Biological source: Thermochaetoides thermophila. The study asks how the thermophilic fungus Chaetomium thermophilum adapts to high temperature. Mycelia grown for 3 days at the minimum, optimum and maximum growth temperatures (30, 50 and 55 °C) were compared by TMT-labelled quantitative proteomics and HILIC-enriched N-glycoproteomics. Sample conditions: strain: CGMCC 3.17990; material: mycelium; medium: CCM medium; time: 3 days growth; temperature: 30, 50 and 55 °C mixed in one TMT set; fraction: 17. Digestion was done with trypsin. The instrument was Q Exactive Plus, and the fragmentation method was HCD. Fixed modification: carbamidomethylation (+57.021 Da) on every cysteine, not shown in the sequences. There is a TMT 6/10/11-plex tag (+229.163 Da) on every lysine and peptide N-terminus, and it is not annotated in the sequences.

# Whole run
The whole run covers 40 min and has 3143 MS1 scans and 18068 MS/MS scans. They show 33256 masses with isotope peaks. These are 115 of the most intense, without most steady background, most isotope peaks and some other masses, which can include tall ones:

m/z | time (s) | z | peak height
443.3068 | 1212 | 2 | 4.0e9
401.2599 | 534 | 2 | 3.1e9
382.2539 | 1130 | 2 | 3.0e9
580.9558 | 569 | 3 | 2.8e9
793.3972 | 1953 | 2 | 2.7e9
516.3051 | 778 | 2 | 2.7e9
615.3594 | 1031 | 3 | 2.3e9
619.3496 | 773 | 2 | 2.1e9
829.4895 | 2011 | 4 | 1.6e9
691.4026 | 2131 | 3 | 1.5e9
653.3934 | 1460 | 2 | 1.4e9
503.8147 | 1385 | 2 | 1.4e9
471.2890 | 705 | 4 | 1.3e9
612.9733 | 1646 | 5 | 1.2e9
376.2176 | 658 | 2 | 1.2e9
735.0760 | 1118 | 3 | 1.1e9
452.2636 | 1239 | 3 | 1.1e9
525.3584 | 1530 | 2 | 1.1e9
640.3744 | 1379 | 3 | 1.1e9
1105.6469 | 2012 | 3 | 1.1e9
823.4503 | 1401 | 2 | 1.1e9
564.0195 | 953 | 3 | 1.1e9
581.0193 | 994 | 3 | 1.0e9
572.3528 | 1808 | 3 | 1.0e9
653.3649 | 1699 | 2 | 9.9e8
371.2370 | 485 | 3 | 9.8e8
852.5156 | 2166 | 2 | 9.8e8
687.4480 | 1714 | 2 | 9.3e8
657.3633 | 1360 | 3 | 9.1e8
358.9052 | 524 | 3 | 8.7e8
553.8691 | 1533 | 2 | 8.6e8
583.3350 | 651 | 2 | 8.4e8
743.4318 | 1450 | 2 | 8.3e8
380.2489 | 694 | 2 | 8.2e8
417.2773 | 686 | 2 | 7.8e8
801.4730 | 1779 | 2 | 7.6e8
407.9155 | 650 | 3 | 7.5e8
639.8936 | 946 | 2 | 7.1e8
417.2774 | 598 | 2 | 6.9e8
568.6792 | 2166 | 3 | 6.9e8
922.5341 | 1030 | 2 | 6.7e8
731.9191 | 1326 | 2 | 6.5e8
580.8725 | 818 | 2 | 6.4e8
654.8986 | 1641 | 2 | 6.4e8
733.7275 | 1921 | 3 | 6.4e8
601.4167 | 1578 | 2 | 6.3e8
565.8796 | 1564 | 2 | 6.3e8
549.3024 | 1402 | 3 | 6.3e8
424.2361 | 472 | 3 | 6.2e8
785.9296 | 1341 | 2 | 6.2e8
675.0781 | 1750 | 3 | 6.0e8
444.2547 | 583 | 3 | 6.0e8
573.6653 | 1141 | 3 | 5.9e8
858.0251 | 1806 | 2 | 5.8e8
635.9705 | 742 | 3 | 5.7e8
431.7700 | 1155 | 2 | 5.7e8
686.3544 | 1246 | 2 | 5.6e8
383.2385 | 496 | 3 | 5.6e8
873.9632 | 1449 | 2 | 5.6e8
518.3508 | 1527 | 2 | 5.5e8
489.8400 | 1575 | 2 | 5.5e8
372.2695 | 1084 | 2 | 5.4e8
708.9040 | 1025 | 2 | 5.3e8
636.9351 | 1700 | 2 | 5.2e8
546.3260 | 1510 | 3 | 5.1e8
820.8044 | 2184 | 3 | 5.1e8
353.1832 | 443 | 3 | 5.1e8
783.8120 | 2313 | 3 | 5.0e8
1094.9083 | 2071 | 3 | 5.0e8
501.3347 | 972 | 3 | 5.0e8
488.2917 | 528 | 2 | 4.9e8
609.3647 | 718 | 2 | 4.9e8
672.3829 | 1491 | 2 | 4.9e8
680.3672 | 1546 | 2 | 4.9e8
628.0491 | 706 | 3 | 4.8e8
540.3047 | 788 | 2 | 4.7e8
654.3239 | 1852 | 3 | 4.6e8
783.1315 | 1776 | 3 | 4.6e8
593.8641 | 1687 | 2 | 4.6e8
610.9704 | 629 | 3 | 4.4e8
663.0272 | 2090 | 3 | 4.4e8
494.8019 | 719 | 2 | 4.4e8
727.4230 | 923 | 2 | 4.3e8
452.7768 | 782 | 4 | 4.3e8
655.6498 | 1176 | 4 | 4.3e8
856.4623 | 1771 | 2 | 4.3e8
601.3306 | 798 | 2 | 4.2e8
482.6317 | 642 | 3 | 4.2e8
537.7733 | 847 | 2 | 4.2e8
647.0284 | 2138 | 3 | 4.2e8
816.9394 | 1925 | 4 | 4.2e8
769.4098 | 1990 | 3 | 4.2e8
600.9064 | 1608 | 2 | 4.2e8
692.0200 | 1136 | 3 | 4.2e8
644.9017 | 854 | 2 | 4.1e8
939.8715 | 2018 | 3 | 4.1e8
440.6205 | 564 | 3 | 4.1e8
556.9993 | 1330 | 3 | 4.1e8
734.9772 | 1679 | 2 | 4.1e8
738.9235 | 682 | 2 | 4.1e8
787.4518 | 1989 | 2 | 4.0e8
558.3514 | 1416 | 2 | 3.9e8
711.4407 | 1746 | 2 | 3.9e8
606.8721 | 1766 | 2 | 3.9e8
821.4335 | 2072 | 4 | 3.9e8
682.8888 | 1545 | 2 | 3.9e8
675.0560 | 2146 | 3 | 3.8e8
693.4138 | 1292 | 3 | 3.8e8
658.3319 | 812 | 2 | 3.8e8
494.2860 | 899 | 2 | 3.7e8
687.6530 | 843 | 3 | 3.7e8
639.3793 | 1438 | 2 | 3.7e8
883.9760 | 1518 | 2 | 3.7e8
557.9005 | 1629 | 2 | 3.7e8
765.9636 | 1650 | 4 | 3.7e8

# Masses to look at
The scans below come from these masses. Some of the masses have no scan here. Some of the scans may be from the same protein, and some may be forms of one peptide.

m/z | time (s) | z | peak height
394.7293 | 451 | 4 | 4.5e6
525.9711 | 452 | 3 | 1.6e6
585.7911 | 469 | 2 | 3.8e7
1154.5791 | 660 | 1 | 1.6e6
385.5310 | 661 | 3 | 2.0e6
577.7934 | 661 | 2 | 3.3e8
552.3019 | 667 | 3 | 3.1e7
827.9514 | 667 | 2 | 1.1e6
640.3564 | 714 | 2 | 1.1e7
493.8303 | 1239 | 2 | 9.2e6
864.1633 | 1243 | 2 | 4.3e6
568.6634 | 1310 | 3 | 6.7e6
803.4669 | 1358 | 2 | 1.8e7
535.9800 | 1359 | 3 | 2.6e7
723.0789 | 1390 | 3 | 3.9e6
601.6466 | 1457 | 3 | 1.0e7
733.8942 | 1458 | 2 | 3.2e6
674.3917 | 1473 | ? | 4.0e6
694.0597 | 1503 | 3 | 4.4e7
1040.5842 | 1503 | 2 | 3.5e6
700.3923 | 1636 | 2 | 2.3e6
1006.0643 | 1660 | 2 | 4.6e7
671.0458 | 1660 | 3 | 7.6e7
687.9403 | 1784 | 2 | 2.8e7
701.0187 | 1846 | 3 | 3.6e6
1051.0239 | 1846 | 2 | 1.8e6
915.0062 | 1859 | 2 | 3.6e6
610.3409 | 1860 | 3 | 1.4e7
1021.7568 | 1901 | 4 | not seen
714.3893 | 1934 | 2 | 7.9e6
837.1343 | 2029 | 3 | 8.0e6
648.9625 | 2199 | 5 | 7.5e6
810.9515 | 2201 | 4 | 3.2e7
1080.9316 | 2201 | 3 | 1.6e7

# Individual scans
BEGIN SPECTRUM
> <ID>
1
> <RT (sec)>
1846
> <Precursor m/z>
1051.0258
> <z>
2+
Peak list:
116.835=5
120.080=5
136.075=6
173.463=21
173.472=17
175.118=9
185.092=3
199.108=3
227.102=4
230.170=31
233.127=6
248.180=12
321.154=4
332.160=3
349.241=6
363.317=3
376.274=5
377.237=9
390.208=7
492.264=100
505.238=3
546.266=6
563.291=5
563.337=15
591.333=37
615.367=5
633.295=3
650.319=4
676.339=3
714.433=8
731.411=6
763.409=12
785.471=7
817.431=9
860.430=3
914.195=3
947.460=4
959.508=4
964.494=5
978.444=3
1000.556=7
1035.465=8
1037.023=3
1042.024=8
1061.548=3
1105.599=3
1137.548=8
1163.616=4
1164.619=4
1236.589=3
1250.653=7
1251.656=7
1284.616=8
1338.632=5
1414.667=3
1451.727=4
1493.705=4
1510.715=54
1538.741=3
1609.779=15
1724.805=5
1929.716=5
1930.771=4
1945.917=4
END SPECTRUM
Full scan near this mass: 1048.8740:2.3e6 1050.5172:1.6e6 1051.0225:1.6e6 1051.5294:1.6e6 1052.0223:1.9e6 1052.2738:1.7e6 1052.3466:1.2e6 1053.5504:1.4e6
Plausible peptides: {"FDVPEFSSAELSPAGYR": "confident, 99%"}
Annotation:
120.080	imm(F)
136.075	imm(Y)
175.118	y1+
185.092	SP internal
199.108	PE-CO internal
227.102	PE internal
230.170	whole tag
321.154	y2-NH3+
349.241	a1+
377.237	b1+
492.264	b2+
546.266	y5-NH3+
563.291	y5+
563.337	a3+
591.333	b3+
633.295	y6-NH3+
650.319	y6+
763.409	y7+
817.431	b5+
964.494	b6+
1042.024	precursor-H2O++
1137.548	y11+
1284.616	y12+
1338.632	b10+
1451.727	b11+
1510.715	y14+
1538.741	b12+
1609.779	y15+
1724.805	y16+

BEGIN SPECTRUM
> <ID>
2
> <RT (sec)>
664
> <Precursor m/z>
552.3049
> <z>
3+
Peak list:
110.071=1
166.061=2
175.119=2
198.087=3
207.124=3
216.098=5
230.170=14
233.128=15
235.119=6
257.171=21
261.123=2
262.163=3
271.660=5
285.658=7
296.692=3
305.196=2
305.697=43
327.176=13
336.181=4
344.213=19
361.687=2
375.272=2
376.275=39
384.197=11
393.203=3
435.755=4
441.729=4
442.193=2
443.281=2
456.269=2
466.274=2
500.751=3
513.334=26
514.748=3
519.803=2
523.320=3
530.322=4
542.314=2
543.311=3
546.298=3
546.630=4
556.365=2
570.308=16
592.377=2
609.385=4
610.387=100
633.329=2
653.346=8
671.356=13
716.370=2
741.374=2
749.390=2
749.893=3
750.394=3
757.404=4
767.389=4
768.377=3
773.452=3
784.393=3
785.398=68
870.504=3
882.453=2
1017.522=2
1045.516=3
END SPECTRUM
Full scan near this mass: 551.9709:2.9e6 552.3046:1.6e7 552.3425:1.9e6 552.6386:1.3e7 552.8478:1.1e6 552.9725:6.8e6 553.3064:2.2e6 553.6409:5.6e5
Plausible peptides: {"NPETNPYPHK": "confident, 99%"}
Annotation:
110.071	imm(H)
198.087	TN-H2O internal
207.124	PH-CO internal
216.098	TN internal
230.170	whole tag
233.128	PY-CO internal
235.119	PH internal
257.171	y2++
261.123	PY internal
305.697	y3++
344.213	b1+
376.275	y1+
435.755	y5++
442.193	PETN internal
513.334	y2+
542.314	a3+
546.298	precursor-H2O+++
546.630	precursor-NH3+++
570.308	b3+
592.377	y3-H2O+
610.387	y3+
653.346	b4-H2O+
671.356	b4+
757.404	a5+
767.389	b5-H2O+
768.377	b5-NH3+
773.452	y4+
785.398	b5+
870.504	y5+
882.453	b6+
1017.522	a7+
1045.516	b7+

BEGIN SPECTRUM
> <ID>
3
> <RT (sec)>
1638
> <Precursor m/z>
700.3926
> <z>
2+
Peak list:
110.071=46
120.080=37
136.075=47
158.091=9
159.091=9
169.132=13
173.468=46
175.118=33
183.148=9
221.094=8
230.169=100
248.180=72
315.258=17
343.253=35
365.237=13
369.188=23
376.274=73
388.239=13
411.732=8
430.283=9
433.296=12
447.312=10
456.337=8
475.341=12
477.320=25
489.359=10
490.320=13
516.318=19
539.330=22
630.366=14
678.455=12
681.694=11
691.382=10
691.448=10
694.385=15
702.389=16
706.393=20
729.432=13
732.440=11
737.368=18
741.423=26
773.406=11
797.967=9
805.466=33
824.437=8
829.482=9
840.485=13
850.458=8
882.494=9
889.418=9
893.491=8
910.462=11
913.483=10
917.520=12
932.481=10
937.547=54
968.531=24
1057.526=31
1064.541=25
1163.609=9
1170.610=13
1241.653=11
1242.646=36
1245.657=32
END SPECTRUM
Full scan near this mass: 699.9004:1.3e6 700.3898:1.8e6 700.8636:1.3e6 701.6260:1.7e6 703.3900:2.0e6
Plausible peptides: {"LFSEVYVSAR": "leaning, 80%"}
Annotation:
120.080	imm(F)
136.075	imm(Y)
158.091	y1-NH3+
175.118	y1+
230.169	whole tag
315.258	a1+
343.253	b1+
490.320	b2+
691.382	precursor-H2O++
694.385	y6+
706.393	b4+
805.466	b5+
910.462	y8+
968.531	b6+
1057.526	y9+

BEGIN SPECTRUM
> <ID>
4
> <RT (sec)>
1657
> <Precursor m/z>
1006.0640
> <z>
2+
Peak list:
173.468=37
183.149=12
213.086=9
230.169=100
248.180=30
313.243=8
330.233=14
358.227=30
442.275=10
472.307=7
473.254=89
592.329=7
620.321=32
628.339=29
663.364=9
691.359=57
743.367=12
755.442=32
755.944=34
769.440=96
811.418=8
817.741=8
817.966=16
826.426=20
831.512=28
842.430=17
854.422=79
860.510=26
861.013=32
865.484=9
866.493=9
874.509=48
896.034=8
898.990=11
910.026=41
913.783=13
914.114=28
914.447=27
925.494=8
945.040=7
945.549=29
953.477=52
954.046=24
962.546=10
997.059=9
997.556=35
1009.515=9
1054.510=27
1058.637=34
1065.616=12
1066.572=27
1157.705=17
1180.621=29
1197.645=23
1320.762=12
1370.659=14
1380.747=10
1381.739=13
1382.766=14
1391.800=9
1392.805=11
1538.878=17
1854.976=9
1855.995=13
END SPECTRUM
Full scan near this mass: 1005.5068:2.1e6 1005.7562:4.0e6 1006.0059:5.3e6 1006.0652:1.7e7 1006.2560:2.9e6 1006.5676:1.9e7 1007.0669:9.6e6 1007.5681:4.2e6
Plausible peptides: {"QDFAYVLNKPIASS": "confident, 99%"}
Annotation:
230.169	whole tag
330.233	a1+
358.227	b1+
472.307	NK internal
473.254	b2+
592.329	a3+
620.321	b3+
663.364	a4+
691.359	b4+
769.440	b9++
817.966	b10++
826.426	a5+
831.512	y6+
854.422	b5+
874.509	b11++
910.026	b12++
945.549	y7+
997.059	precursor-H2O++
997.556	precursor-NH3++
1058.637	y8+
1066.572	b7+
1157.705	y9+
1180.621	b8+
1320.762	y10+
1391.800	y11+
1392.805	y11+ M+1
1538.878	y12+

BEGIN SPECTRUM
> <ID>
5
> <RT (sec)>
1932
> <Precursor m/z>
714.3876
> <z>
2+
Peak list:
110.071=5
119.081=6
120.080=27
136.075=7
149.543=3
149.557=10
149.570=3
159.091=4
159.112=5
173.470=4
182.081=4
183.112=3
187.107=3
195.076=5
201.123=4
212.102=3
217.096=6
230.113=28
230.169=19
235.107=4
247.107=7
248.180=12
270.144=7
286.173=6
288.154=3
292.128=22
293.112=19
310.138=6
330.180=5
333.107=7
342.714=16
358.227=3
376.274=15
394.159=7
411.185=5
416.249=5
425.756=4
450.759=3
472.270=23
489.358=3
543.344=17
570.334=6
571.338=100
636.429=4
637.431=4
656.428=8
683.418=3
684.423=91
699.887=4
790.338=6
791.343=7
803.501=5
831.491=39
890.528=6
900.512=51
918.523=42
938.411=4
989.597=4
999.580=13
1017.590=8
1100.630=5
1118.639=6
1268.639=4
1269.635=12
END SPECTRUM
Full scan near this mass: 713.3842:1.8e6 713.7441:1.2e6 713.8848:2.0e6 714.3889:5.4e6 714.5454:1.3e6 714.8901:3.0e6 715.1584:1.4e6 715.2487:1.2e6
Plausible peptides: {"GANVIFSVTQY": "confident, 99%"}
Annotation:
120.080	imm(F)
136.075	imm(Y)
159.112	SV-CO internal
182.081	y1+
183.112	VT-H2O internal
187.107	SV internal
201.123	VT internal
212.102	TQ-H2O internal
217.096	FS-H2O internal
230.113	TQ internal
230.169	whole tag
235.107	FS internal
270.144	SVT-H2O internal
288.154	SVT internal
292.128	y2-H2O+
293.112	y2-NH3+
310.138	y2+
358.227	b2+
394.159	y3-NH3+
411.185	y3+
472.270	b3+
543.344	a4+
571.338	b4+
656.428	a5+
684.423	b5+
803.501	a6+
831.491	b6+
890.528	a7+
900.512	b7-H2O+
918.523	b7+
989.597	a8+
999.580	b8-H2O+
1017.590	b8+
1100.630	b9-H2O+
1118.639	b9+

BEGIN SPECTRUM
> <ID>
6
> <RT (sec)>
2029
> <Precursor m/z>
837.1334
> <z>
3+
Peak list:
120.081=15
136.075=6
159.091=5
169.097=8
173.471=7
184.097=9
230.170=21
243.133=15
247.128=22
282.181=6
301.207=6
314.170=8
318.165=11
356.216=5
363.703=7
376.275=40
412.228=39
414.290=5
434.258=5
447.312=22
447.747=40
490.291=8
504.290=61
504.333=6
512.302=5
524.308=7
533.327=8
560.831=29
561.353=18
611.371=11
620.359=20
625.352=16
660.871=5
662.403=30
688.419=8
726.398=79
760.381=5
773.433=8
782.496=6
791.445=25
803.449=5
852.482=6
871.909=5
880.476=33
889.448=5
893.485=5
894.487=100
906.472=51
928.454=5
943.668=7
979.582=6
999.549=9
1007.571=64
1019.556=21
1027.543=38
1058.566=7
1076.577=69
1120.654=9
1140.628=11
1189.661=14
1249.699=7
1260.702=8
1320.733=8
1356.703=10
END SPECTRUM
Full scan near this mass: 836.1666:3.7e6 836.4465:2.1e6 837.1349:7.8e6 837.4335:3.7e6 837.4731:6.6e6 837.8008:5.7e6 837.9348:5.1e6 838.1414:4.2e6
Plausible peptides: {"APNVDPAILEALGLDETNAK": "confident, 99%"}
Annotation:
169.097	PA internal
230.170	whole tag
243.133	LE internal
282.181	PAI internal
301.207	b1+
314.170	LEA internal
356.216	ILE internal
376.275	y1+
447.312	y2+
512.302	b3+
524.308	PAILE internal
561.353	y3+
611.371	b4+
662.403	y4+
726.398	b5+
773.433	y5-H2O+
791.445	y5+
889.448	y6-NH3+
894.487	b7+
906.472	y6+
979.582	a8+
999.549	y17++
1007.571	b8+
1019.556	y7+
1058.566	y8-H2O+
1076.577	y8+
1120.654	b9+
1189.661	y9+
1249.699	b10+
1260.702	y10+
1320.733	b11+

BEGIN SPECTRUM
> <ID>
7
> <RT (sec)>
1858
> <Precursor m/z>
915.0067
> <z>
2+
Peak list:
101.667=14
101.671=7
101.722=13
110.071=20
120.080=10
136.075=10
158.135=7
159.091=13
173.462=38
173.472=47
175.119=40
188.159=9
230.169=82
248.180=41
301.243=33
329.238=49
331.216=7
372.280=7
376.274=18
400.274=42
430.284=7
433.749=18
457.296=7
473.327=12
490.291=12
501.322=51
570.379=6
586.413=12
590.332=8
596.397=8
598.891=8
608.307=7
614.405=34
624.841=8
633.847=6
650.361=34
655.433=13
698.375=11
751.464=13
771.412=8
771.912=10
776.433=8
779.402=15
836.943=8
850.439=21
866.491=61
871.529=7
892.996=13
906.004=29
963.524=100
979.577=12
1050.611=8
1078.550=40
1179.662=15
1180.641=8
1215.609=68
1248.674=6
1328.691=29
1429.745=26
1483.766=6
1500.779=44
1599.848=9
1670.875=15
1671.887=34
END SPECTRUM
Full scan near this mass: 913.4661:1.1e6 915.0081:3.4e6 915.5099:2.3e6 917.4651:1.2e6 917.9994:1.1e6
Plausible peptides: {"VATLHDLAESFQLR": "confident, 99%"}
Annotation:
110.071	imm(H)
120.080	imm(F)
175.119	y1+
230.169	whole tag
301.243	a1+
329.238	b1+
372.280	a2+
400.274	b2+
473.327	a3+
490.291	b7++
501.322	b3+
586.413	a4+
590.332	b9++
596.397	b4-H2O+
608.307	y10++
614.405	b4+
624.841	b10-H2O++
633.847	b10++
650.361	y5+
698.375	b11-H2O++
751.464	b5+
771.412	b12++
771.912	b12++ M+1
779.402	y6+
850.439	y7+
866.491	b6+
906.004	precursor-H2O++
963.524	y8+
979.577	b7+
1050.611	b8+
1078.550	y9+
1179.662	b9+
1215.609	y10+
1248.674	b10-H2O+
1328.691	y11+
1429.745	y12+
1500.779	y13+

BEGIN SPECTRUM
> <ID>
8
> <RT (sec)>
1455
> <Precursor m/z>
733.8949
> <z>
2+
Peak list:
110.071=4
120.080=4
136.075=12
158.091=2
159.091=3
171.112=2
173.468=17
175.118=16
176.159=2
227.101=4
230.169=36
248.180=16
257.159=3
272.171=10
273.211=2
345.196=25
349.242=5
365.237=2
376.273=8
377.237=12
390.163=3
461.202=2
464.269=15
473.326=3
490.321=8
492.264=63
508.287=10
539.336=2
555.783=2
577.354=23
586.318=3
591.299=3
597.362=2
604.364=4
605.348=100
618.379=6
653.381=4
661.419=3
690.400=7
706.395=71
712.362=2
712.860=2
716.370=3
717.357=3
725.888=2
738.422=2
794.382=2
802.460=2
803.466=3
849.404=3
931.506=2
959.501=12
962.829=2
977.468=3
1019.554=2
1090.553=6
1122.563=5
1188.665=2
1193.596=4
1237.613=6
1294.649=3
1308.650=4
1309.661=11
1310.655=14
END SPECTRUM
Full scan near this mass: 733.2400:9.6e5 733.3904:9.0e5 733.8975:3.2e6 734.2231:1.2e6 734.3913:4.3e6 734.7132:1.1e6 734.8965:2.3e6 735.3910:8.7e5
Plausible peptides: {"FLQDPQ(deam)YAVR": "confident, 98%"}
Annotation:
120.080	imm(F)
136.075	imm(Y)
158.091	y1-NH3+
175.118	y1+
230.169	whole tag
257.159	y2-NH3+
349.242	a1+
377.237	b1+
490.321	b2+
508.287	y4+
618.379	b3+
717.357	y6-NH3+
849.404	y7+
931.506	a6+
959.501	b6+
977.468	y8+
1090.553	y9+
1122.563	b7+
1193.596	b8+

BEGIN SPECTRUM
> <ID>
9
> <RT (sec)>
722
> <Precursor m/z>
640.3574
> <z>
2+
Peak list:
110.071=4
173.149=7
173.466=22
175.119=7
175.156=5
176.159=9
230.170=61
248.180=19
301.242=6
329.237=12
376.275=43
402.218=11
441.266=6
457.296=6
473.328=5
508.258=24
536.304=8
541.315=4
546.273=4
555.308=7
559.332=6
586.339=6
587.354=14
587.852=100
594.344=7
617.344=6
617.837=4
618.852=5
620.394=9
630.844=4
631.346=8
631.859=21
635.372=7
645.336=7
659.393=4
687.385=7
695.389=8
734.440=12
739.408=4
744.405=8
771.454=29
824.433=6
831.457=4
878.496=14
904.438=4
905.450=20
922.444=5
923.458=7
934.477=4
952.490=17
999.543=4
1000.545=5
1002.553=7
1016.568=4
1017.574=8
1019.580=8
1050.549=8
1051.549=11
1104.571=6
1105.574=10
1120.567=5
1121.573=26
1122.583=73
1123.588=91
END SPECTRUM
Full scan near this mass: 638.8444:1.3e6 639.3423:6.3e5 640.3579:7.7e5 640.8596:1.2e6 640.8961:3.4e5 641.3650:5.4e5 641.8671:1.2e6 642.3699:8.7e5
Plausible peptides: {"GDGSVVCK": "fairly confident, 90%"}
Annotation:
230.170	whole tag
376.275	y1+
402.218	b2+
536.304	y2+
546.273	b4+
617.344	a5+
631.346	precursor-H2O++
635.372	y3+
645.336	b5+
734.440	y4+
744.405	b6+
878.496	y6+
904.438	b7+

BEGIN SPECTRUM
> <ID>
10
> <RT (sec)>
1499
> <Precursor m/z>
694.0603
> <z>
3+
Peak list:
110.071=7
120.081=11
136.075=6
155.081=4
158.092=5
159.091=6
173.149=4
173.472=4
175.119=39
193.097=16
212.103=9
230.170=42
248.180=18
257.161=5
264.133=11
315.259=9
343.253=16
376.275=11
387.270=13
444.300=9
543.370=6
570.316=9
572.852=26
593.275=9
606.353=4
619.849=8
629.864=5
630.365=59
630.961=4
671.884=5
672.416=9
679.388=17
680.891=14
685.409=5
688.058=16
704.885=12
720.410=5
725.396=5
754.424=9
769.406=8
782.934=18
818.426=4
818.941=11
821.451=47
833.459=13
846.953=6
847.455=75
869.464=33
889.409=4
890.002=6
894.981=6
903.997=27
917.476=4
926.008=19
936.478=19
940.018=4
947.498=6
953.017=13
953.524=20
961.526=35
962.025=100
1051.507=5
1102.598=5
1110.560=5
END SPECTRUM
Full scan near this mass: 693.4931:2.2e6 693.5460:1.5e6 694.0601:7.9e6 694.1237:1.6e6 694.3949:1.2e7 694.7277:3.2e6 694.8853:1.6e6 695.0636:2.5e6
Plausible peptides: {"LTVEKDDTFGELVR": "confident, 99%"}
Annotation:
120.081	imm(F)
158.092	y1-NH3+
175.119	y1+
230.170	whole tag
257.161	y2-NH3+
315.259	a1+
343.253	b1+
387.270	y3+
444.300	b2+
543.370	b3+
572.852	b6++
630.365	b7++
671.884	b8-H2O++
672.416	b4+
680.891	b8++
688.058	precursor-H2O+++
704.885	y10++
720.410	y6+
754.424	b9++
769.406	y11++
782.934	b10++
818.941	y12++
821.451	y7+
847.455	b11++
869.464	y13++
903.997	b12++
936.478	y8+
953.524	b13++
1051.507	y9+

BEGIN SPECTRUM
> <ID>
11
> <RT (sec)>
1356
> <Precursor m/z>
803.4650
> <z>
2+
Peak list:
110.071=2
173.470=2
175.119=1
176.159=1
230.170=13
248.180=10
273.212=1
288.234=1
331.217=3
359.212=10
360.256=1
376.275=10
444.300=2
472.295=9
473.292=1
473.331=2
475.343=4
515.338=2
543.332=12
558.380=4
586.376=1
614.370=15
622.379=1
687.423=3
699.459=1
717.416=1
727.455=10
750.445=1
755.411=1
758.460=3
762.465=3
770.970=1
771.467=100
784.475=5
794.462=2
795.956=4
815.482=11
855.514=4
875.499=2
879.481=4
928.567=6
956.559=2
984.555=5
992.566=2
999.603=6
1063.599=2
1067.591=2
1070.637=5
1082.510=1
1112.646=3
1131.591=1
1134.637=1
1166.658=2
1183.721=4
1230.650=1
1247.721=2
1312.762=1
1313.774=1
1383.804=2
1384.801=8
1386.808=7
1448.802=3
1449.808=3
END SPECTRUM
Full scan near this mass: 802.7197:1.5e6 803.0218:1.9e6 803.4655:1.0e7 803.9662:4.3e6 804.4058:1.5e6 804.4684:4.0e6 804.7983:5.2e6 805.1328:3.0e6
Plausible peptides: {"ELAALGAEM(ox)VK": "confident, 99%"}
Annotation:
230.170	whole tag
331.217	a1+
359.212	b1+
376.275	y1+
444.300	a2+
472.295	b2+
475.343	y2+
515.338	a3+
543.332	b3+
558.380	y3-CH4SO+
586.376	a4+
614.370	b4+
622.379	y3+
687.423	y4-CH4SO+
699.459	a5+
727.455	b5+
758.460	y5-CH4SO+
771.467	precursor-CH4SO++
784.475	b6+
794.462	precursor-H2O++
815.482	y6-CH4SO+
855.514	b7+
879.481	y6+
928.567	y7-CH4SO+
956.559	a8+
984.555	b8+
992.566	y7+
999.603	y8-CH4SO+
1063.599	y8+
1067.591	b9-CH4SO+
1070.637	y9-CH4SO+
1131.591	b9+
1134.637	y9+
1166.658	b10-CH4SO+
1183.721	y10-CH4SO+
1230.650	b10+
1247.721	y10+

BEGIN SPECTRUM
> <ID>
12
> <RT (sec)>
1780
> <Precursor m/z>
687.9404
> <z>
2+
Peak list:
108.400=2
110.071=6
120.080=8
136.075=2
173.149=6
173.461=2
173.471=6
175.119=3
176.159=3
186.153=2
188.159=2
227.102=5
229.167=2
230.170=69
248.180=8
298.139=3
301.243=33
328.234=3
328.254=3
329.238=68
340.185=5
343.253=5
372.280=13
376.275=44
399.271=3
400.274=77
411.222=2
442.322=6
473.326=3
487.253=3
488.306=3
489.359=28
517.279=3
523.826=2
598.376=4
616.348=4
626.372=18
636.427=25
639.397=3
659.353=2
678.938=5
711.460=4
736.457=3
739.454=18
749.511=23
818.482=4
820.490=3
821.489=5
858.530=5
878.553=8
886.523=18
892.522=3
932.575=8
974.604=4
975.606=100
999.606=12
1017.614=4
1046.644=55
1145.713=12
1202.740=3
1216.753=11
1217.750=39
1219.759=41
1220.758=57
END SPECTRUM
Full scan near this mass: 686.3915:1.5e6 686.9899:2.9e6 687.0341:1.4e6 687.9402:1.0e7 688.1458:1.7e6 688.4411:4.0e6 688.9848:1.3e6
Plausible peptides: {"VAPELFLK": "confident, 99%"}
Annotation:
120.080	imm(F)
227.102	PE internal
230.170	whole tag
298.139	APE internal
301.243	a1+
329.238	b1+
340.185	PEL internal
372.280	a2+
376.275	y1+
400.274	b2+
411.222	APEL internal
487.253	PELF internal
488.306	y6++
489.359	y2+
523.826	y7++
598.376	a4+
626.372	b4+
636.427	y3+
678.938	precursor-H2O++
711.460	a5+
739.454	b5+
749.511	y4+
858.530	a6+
878.553	y5+
886.523	b6+
975.606	y6+
999.606	b7+
1046.644	y7+

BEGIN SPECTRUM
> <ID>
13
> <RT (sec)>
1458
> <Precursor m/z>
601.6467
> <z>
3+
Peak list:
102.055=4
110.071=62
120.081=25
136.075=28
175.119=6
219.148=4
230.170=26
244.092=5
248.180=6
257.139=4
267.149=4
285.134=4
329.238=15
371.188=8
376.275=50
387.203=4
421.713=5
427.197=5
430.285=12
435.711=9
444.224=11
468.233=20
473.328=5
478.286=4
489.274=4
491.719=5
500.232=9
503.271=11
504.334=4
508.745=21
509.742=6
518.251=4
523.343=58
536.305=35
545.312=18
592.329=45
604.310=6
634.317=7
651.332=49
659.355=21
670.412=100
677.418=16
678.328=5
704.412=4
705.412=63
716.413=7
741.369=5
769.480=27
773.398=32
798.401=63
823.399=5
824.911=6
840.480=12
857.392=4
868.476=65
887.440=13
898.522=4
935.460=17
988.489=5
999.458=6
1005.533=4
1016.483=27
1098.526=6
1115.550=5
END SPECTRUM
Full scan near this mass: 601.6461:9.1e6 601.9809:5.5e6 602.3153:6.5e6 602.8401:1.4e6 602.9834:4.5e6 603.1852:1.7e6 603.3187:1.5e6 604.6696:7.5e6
Plausible peptides: {"FTNLYHFDCK": "confident, 99%"}
Annotation:
110.071	imm(H)
120.081	imm(F)
136.075	imm(Y)
230.170	whole tag
257.139	HF-CO internal
285.134	HF internal
376.275	y1+
468.233	y5++
478.286	b2+
503.271	b6++
536.305	y2+
592.329	b3+
634.317	b8++
651.332	y3+
677.418	a4+
705.412	b4+
798.401	y4+
840.480	a5+
868.476	b5+
935.460	y5+
1005.533	b6+
1098.526	y6+

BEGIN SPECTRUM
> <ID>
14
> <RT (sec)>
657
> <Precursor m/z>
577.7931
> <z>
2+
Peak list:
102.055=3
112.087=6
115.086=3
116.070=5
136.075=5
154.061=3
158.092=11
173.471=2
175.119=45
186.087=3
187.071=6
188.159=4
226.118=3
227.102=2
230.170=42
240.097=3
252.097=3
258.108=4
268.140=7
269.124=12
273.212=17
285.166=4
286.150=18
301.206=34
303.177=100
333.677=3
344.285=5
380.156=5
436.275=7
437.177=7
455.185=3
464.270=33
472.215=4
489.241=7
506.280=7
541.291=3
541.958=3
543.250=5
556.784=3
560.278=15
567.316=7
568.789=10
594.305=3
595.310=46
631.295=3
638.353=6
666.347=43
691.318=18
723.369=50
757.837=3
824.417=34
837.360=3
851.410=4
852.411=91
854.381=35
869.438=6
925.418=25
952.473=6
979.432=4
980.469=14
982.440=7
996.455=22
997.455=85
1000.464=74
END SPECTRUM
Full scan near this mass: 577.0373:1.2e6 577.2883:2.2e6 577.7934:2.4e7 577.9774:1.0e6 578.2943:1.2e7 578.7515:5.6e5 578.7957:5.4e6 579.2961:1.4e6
Plausible peptides: {"AYMAGEQR": "confident, 99%"}
Annotation:
102.055	imm(E)
112.087	imm(R-NH3)
136.075	imm(Y)
158.092	y1-NH3+
175.119	y1+
187.071	GE internal
230.170	whole tag
240.097	EQ-H2O internal
258.108	EQ internal
273.212	a1+
285.166	y2-H2O+
286.150	y2-NH3+
301.206	b1+
303.177	y2+
436.275	a2+
464.270	b2+
472.215	y4-NH3+
489.241	y4+
543.250	y5-NH3+
560.278	y5+
567.316	a3+
568.789	precursor-H2O++
595.310	b3+
638.353	a4+
666.347	b4+
691.318	y6+
723.369	b5+
824.417	a6+
837.360	y7-NH3+
852.411	b6+
854.381	y7+
952.473	a7+
980.469	b7+

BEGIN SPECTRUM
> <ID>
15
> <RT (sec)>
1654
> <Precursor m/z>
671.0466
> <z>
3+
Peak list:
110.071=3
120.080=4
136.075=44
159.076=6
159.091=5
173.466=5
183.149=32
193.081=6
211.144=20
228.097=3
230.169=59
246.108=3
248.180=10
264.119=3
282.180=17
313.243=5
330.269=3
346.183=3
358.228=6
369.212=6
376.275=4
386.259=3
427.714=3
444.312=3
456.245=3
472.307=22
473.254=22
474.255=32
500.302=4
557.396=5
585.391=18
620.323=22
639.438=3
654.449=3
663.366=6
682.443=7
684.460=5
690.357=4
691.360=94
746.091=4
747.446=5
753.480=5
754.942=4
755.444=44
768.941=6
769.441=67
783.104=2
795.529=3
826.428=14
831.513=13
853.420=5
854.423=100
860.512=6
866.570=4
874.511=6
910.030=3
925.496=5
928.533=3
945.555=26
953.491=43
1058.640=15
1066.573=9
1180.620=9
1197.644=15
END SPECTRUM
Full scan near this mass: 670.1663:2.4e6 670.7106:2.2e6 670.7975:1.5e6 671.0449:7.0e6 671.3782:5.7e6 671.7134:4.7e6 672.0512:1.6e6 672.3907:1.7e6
The same neutral mass as scan 4, in a different charge state and at about the same time. Recurring here: scan 4's b7+, b8+, b9++, b11++, b12++, y6+, y7+ and y8+.
Plausible peptides: {"QDFAYVLNKPIASS": "confident, 99%"}
Annotation:
120.080	imm(F)
136.075	imm(Y)
159.076	AS internal
183.149	PI-CO internal
193.081	y2+
211.144	PI internal
230.169	whole tag
246.108	y3-H2O+
264.119	y3+
282.180	PIA internal
358.228	b1+
369.212	PIAS internal
444.312	NK-CO internal
456.245	y5-H2O+
472.307	NK internal
473.254	b2+
474.255	y5+
585.391	LNK internal
620.323	b3+
639.438	KPIA internal
663.366	a4+
682.443	LNKP internal
684.460	VLNK internal
691.360	b4+
769.441	b9++
826.428	a5+
831.513	y6+
854.423	b5+
874.511	b11++
910.030	b12++
925.496	a6+
928.533	y7-NH3+
945.555	y7+
953.491	b6+
1058.640	y8+
1066.573	b7+
1180.620	b8+

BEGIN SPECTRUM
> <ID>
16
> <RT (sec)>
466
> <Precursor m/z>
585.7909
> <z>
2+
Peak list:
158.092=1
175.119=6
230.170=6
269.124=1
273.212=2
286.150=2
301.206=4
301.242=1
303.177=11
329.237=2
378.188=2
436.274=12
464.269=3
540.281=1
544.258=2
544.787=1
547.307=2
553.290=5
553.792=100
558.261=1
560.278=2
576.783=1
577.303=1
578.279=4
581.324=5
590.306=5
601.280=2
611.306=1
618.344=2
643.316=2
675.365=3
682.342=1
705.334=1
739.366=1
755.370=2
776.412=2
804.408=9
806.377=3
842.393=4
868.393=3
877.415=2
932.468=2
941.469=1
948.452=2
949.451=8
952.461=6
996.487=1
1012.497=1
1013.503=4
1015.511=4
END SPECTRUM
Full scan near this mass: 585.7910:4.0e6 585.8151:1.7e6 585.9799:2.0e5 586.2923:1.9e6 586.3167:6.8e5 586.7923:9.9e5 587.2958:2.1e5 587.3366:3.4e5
Against scan 14, this peptide measures about 16.00 Da heavier. The peaks in common include that scan's b1+, b2+, y1+, y2+ and y5+. Shifted by that mass: scan 14's b3+ to 611.306, b4+ to 682.342, b5+ to 739.366.
Plausible peptides: {"AYM(ox)AGEQR": "confident, 99%"}
Annotation:
158.092	y1-NH3+
175.119	y1+
230.170	whole tag
273.212	a1+
286.150	y2-NH3+
301.206	b1+
303.177	y2+
436.274	a2+
464.269	b2+
547.307	b3-CH4SO+
553.792	precursor-CH4SO++
560.278	y5+
576.783	precursor-H2O++
611.306	b3+
618.344	b4-CH4SO+
643.316	y6-CH4SO+
675.365	b5-CH4SO+
682.342	b4+
739.366	b5+
804.408	b6-CH4SO+
806.377	y7-CH4SO+
932.468	b7-CH4SO+

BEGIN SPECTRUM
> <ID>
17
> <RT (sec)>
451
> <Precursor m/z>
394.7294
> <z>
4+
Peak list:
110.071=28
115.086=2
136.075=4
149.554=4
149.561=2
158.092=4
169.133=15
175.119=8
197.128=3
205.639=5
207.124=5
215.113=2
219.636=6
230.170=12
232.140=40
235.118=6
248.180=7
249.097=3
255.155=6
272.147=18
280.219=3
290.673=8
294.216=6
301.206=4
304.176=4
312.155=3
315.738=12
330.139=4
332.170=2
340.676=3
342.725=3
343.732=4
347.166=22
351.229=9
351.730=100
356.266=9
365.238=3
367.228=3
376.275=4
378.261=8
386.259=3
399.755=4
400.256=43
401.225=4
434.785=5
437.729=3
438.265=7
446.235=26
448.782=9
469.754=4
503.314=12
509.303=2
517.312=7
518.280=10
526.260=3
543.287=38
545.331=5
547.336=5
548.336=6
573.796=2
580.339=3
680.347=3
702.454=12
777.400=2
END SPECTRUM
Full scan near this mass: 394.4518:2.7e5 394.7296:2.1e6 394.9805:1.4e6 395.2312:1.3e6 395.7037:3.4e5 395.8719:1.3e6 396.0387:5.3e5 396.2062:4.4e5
Plausible peptides: {"KDPPHPVDGR": "confident, 99%"}
Annotation:
110.071	imm(H)
158.092	y1-NH3+
169.133	PV-CO internal
175.119	y1+
197.128	PV internal
207.124	PH-CO internal
215.113	y2-NH3+
230.170	whole tag
232.140	y2+
235.118	PH internal
272.147	y5++
294.216	b1++
312.155	PVD internal
330.139	y3-NH3+
332.170	PPH internal
340.676	y6++
342.725	b2-H2O++
347.166	y3+
351.730	b2++
400.256	b3++
437.729	y8++
446.235	y4+
448.782	b4++
517.312	b5++
526.260	y5-NH3+
543.287	y5+
680.347	y6+
702.454	b2+
777.400	y7+

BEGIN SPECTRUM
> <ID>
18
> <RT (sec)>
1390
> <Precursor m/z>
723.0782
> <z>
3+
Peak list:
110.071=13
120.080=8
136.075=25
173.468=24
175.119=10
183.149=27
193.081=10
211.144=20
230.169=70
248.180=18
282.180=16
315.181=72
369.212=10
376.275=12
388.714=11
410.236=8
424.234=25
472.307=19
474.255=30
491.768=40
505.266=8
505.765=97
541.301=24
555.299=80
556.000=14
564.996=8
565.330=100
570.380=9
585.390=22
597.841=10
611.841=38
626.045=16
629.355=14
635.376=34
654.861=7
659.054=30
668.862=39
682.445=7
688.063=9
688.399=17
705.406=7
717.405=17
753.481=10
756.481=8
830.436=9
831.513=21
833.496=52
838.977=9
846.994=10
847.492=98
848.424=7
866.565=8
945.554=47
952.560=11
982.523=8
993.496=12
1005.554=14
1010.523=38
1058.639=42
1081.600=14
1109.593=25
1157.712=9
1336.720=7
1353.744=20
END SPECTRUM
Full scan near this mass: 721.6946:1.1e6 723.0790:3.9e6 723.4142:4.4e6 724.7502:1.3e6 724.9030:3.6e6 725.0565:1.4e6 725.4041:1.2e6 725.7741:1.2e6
Relative to scan 15, the neutral mass is about 156.09 Da heavier. Recurring here: that scan's y2+, y5+, y6+, y7+ and y8+. Moved by the same mass, divided by the ion's charge: scan 15's b2+ to 629.355 (b3+ here), b5+ to 1010.523 (b6+ here), b6+ to 1109.593 (b7+ here), b8+ to 1336.720 (b9+ here), b9++ to 847.492 (b10++ here).
Plausible peptides: {"RQDFAYVLNKPIASS": "confident, 99%"}
Annotation:
120.080	imm(F)
136.075	imm(Y)
183.149	PI-CO internal
193.081	y2+
211.144	PI internal
230.169	whole tag
282.180	PIA internal
315.181	b3++
369.212	PIAS internal
388.714	b4++
424.234	b5++
472.307	NK internal
474.255	y5+
505.765	b6++
555.299	b7++
585.390	LNK internal
611.841	b8++
629.355	b3+
668.862	b9++
682.445	LNKP internal
717.405	precursor-NH3+++
830.436	b5-NH3+
831.513	y6+
838.977	b10-NH3++
847.492	b10++
945.554	y7+
952.560	b12++
982.523	a6+
993.496	b6-NH3+
1010.523	b6+
1058.639	y8+
1081.600	a7+
1109.593	b7+
1157.712	y9+
1336.720	b9+

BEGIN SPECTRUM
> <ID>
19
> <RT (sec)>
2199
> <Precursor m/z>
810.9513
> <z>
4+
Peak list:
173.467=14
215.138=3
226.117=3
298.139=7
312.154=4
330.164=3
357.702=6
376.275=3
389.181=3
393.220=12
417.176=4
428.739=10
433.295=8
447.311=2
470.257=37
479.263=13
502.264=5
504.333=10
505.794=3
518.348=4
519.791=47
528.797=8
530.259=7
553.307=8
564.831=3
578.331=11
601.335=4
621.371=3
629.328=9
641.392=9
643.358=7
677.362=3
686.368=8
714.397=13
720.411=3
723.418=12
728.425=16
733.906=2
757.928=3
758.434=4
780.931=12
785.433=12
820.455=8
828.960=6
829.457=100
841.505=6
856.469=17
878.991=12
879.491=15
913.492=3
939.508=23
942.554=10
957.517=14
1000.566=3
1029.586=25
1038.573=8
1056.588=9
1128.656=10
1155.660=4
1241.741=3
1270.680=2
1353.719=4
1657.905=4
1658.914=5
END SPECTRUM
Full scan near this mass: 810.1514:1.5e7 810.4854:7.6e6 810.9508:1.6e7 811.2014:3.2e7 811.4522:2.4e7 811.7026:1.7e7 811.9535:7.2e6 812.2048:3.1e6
Plausible peptides: {"NIADAAATVVDTLVPN(deam)GFLVSTLSHAGK": "fairly confident, 90%"}
Annotation:
215.138	TL internal
312.154	VPN(deam) internal
330.164	DTL internal
376.275	y1+
417.176	PN(deam)GF internal
433.295	y2+
504.333	y3+
530.259	PN(deam)GFL internal
553.307	y14+++
564.831	y9++
621.371	y10++
629.328	PN(deam)GFLV internal
641.392	y4+
643.358	b4+
714.397	b5+
723.418	y12++
728.425	y5+
780.931	y13++
785.433	b6+
820.455	y14-H2O++
829.457	y14++
841.505	y6+
856.469	b7+
878.991	y15++
879.491	y15++ M+1
939.508	b8-H2O+
942.554	y7+
957.517	b8+
1029.586	y8+
1038.573	b9-H2O+
1056.588	b9+
1128.656	y9+
1155.660	b10+
1241.741	y10+
1270.680	b11+
1353.719	b12-H2O+
1657.905	y14+
1658.914	y14+ M+1

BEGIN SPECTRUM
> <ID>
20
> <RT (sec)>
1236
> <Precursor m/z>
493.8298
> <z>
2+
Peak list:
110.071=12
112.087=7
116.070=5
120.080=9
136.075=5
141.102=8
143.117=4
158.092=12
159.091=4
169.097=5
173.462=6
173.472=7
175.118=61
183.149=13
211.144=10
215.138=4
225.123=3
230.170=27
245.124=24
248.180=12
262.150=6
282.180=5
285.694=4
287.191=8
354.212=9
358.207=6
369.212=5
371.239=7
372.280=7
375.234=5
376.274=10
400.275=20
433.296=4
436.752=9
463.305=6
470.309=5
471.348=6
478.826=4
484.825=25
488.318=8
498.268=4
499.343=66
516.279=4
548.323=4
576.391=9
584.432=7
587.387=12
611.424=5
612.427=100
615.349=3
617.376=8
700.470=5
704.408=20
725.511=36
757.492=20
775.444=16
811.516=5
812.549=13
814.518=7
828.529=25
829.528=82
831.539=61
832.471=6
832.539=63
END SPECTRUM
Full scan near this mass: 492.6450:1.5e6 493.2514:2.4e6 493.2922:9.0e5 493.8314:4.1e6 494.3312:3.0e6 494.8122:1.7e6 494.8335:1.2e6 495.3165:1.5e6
Plausible peptides: {"GLVIISR": "confident, 99%"}
Annotation:
112.087	imm(R-NH3)
158.092	y1-NH3+
175.118	y1+
230.170	whole tag
245.124	y2-NH3+
262.150	y2+
287.191	b1+
358.207	y3-NH3+
372.280	a2+
375.234	y3+
400.275	b2+
470.309	y4-H2O+
471.348	a3+
484.825	precursor-H2O++
488.318	y4+
499.343	b3+
584.432	a4+
587.387	y5+
612.427	b4+
700.470	y6+
725.511	b5+
812.549	b6+

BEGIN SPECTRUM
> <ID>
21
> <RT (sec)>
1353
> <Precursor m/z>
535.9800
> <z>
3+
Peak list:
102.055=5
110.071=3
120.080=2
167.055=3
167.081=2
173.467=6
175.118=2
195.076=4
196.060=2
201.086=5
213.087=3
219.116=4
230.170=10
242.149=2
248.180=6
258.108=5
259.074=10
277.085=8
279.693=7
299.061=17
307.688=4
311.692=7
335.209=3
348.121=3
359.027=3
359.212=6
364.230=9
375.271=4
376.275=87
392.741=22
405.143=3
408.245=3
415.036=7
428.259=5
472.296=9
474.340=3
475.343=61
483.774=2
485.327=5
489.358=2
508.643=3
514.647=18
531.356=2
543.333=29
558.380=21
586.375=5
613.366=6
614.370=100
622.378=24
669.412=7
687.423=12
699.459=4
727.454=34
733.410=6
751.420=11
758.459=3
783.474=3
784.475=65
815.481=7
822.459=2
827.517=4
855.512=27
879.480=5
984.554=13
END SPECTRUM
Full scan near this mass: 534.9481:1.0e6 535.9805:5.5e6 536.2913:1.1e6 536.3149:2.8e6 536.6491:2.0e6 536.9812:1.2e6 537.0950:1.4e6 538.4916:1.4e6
Same neutral mass as scan 11, at another charge and at about the same time. The peaks in common include scan 11's b5+, b6+, b7+, b8+, y1+, y2+, y3+ and y6+.
Plausible peptides: {"ELAALGAEM(ox)VK": "confident, 99%"}
Annotation:
102.055	imm(E)
201.086	AE internal
230.170	whole tag
242.149	ALG internal
258.108	GAE internal
259.074	EM(ox)-H2O internal
277.085	EM(ox) internal
279.693	y3-CH4SO++
311.692	y3++
348.121	AEM(ox) internal
359.212	b1+
376.275	y1+
405.143	GAEM(ox) internal
472.296	b2+
475.343	y2+
514.647	precursor-CH4SO+++
543.333	b3+
558.380	y3-CH4SO+
586.375	a4+
614.370	b4+
622.378	y3+
687.423	y4-CH4SO+
699.459	a5+
727.454	b5+
733.410	y4-H2O+
751.420	y4+
758.459	y5-CH4SO+
784.475	b6+
815.481	y6-CH4SO+
822.459	y5+
827.517	a7+
855.512	b7+
879.480	y6+
984.554	b8+

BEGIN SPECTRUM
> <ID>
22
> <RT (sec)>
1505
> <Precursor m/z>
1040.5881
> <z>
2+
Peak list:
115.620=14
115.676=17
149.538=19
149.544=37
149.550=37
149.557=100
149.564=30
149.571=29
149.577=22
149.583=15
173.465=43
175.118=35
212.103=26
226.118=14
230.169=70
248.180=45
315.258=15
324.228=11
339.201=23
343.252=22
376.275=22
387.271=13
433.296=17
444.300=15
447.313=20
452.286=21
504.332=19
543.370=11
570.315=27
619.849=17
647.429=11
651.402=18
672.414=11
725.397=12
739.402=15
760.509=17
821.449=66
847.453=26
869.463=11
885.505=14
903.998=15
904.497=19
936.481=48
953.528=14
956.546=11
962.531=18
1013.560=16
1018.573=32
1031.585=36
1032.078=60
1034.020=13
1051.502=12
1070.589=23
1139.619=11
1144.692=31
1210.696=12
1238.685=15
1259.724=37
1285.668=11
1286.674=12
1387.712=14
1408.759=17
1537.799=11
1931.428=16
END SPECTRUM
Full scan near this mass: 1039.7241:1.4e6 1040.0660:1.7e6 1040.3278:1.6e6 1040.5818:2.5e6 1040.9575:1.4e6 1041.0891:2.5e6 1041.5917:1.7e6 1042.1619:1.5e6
Same neutral mass as scan 10, in a different charge state and at about the same time. Shared peaks include scan 10's b12++, b13++, y1+, y3+, y7+, y8+, y9+ and y13++.
Plausible peptides: {"LTVEKDDTFGELVR": "confident, 99%"}
Annotation:
175.118	y1+
230.169	whole tag
315.258	a1+
343.252	b1+
387.271	y3+
444.300	b2+
543.370	b3+
672.414	b4+
821.449	y7+
847.453	b11++
869.463	y13++
903.998	b12++
904.497	b12++ M+1
936.481	y8+
953.528	b13++
1031.585	precursor-H2O++
1032.078	precursor-NH3++
1051.502	y9+
1144.692	b6+
1259.724	b7+
1408.759	y10+
1537.799	y11+

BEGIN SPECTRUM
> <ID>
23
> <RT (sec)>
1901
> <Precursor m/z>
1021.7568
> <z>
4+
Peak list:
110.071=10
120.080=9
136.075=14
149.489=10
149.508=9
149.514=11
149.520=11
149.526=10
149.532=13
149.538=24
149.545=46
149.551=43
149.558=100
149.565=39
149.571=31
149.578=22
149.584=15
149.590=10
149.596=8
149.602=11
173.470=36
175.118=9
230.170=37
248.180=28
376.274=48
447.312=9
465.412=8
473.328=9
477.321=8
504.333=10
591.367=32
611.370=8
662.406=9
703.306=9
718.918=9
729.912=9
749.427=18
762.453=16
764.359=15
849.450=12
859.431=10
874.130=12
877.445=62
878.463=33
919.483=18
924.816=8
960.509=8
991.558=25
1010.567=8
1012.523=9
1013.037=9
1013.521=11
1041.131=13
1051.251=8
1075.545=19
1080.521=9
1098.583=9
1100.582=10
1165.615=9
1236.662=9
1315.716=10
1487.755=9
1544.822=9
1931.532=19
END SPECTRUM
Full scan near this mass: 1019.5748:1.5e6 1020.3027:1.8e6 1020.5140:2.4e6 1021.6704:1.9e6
Plausible peptides: {"SDSGSTIPTPLNAGVETSSSEPSGSNFASVLESASQK": "fairly confident, 90%"}
Annotation:
120.080	imm(F)
230.170	whole tag
376.274	y1+
504.333	y2+
591.367	y3+
662.406	y4+
749.427	y5+
764.359	b6+
849.450	a7+
859.431	b7-H2O+
877.445	b7+
878.463	y6+
919.483	y16++
991.558	y7+
1075.545	b9+

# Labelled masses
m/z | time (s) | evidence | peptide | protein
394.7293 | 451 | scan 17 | KDPPHPVDGR | Pro-apoptotic serine protease NMA111 (G0S3Y1)
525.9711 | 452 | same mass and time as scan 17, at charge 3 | KDPPHPVDGR | Pro-apoptotic serine protease NMA111 (G0S3Y1)
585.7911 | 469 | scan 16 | AYM(ox)AGEQR | NmrA-like domain-containing protein (G0SFV9)
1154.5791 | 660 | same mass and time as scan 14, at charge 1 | AYMAGEQR | NmrA-like domain-containing protein (G0SFV9)
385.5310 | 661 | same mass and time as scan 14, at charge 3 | AYMAGEQR | NmrA-like domain-containing protein (G0SFV9)
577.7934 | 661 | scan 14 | AYMAGEQR | NmrA-like domain-containing protein (G0SFV9)
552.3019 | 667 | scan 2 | NPETNPYPHK | Probable lysine--tRNA ligase, cytoplasmic (G0S934)
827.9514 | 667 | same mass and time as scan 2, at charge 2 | NPETNPYPHK | Probable lysine--tRNA ligase, cytoplasmic (G0S934)
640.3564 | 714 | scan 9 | GDGSVVCK | Nuclear protein localization protein 4 (G0S0B4)
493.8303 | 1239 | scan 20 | GLVIISR | Pro-apoptotic serine protease NMA111 (G0S3Y1)
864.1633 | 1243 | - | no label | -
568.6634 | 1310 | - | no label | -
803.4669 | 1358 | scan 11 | ELAALGAEM(ox)VK | NmrA-like domain-containing protein (G0SFV9)
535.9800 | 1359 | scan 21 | ELAALGAEM(ox)VK | NmrA-like domain-containing protein (G0SFV9)
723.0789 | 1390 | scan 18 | RQDFAYVLNKPIASS | NmrA-like domain-containing protein (G0SFV9)
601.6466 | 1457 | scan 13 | FTNLYHFDCK | NmrA-like domain-containing protein (G0SFV9)
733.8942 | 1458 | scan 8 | FLQDPQ(deam)YAVR | NmrA-like domain-containing protein (G0SFV9)
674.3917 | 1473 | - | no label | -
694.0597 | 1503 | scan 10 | LTVEKDDTFGELVR | Nuclear protein localization protein 4 (G0S0B4)
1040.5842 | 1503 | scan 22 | LTVEKDDTFGELVR | Nuclear protein localization protein 4 (G0S0B4)
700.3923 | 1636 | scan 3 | LFSEVYVSAR (uncertain) | Pro-apoptotic serine protease NMA111 (G0S3Y1), if the peptide is right
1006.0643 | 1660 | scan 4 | QDFAYVLNKPIASS | NmrA-like domain-containing protein (G0SFV9)
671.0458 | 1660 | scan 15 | QDFAYVLNKPIASS | NmrA-like domain-containing protein (G0SFV9)
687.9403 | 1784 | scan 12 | VAPELFLK | Probable lysine--tRNA ligase, cytoplasmic (G0S934)
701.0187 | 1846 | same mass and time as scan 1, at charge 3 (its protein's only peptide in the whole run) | FDVPEFSSAELSPAGYR | Mitochondrial Rho GTPase (G0S8Z5) (rests on one peptide)
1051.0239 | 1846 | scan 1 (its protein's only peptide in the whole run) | FDVPEFSSAELSPAGYR | Mitochondrial Rho GTPase (G0S8Z5) (rests on one peptide)
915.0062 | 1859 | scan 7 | VATLHDLAESFQLR | Nuclear protein localization protein 4 (G0S0B4)
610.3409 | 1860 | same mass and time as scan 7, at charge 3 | VATLHDLAESFQLR | Nuclear protein localization protein 4 (G0S0B4)
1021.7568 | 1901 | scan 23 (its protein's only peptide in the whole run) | SDSGSTIPTPLNAGVETSSSEPSGSNFASVLESASQK | Helicase-like protein (G0S184) (rests on one peptide)
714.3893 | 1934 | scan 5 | GANVIFSVTQY | NmrA-like domain-containing protein (G0SFV9)
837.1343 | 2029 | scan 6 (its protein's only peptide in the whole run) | APNVDPAILEALGLDETNAK | protein-ribulosamine 3-kinase (G0RYQ2) (rests on one peptide)
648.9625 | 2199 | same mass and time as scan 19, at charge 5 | NIADAAATVVDTLVPN(deam)GFLVSTLSHAGK | NmrA-like domain-containing protein (G0SFV9)
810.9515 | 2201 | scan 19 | NIADAAATVVDTLVPN(deam)GFLVSTLSHAGK | NmrA-like domain-containing protein (G0SFV9)
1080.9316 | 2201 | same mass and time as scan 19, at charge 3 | NIADAAATVVDTLVPN(deam)GFLVSTLSHAGK | NmrA-like domain-containing protein (G0SFV9)

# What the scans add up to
- Scans 2 and 12: 2 peptides of Probable lysine--tRNA ligase, cytoplasmic (CTHT_0044380, G0S934, Chaetomium thermophilum). These scans cover residues 103-112 and 317-324 of its 656 residues.
- Scans 4, 5, 8, 11, 13, 14, 15, 16, 18, 19 and 21: 8 peptides of NmrA-like domain-containing protein (CTHT_0072310, G0SFV9, Chaetomium thermophilum). These scans cover residues 30-39, 52-62, 77-87, 121-148, 154-163, 253-260 and 342-356 of its 356 residues.
- Scans 7, 9, 10 and 22: 3 peptides of Nuclear protein localization protein 4 (CTHT_0009420, G0S0B4, Chaetomium thermophilum). These scans cover residues 14-27, 355-362 and 568-581 of its 659 residues.
- Scans 17 and 20: 2 peptides of Pro-apoptotic serine protease NMA111 (CTHT_0039280, G0S3Y1, Chaetomium thermophilum). These scans cover residues 13-22 and 587-593 of its 1033 residues. Scan 3 may belong here too.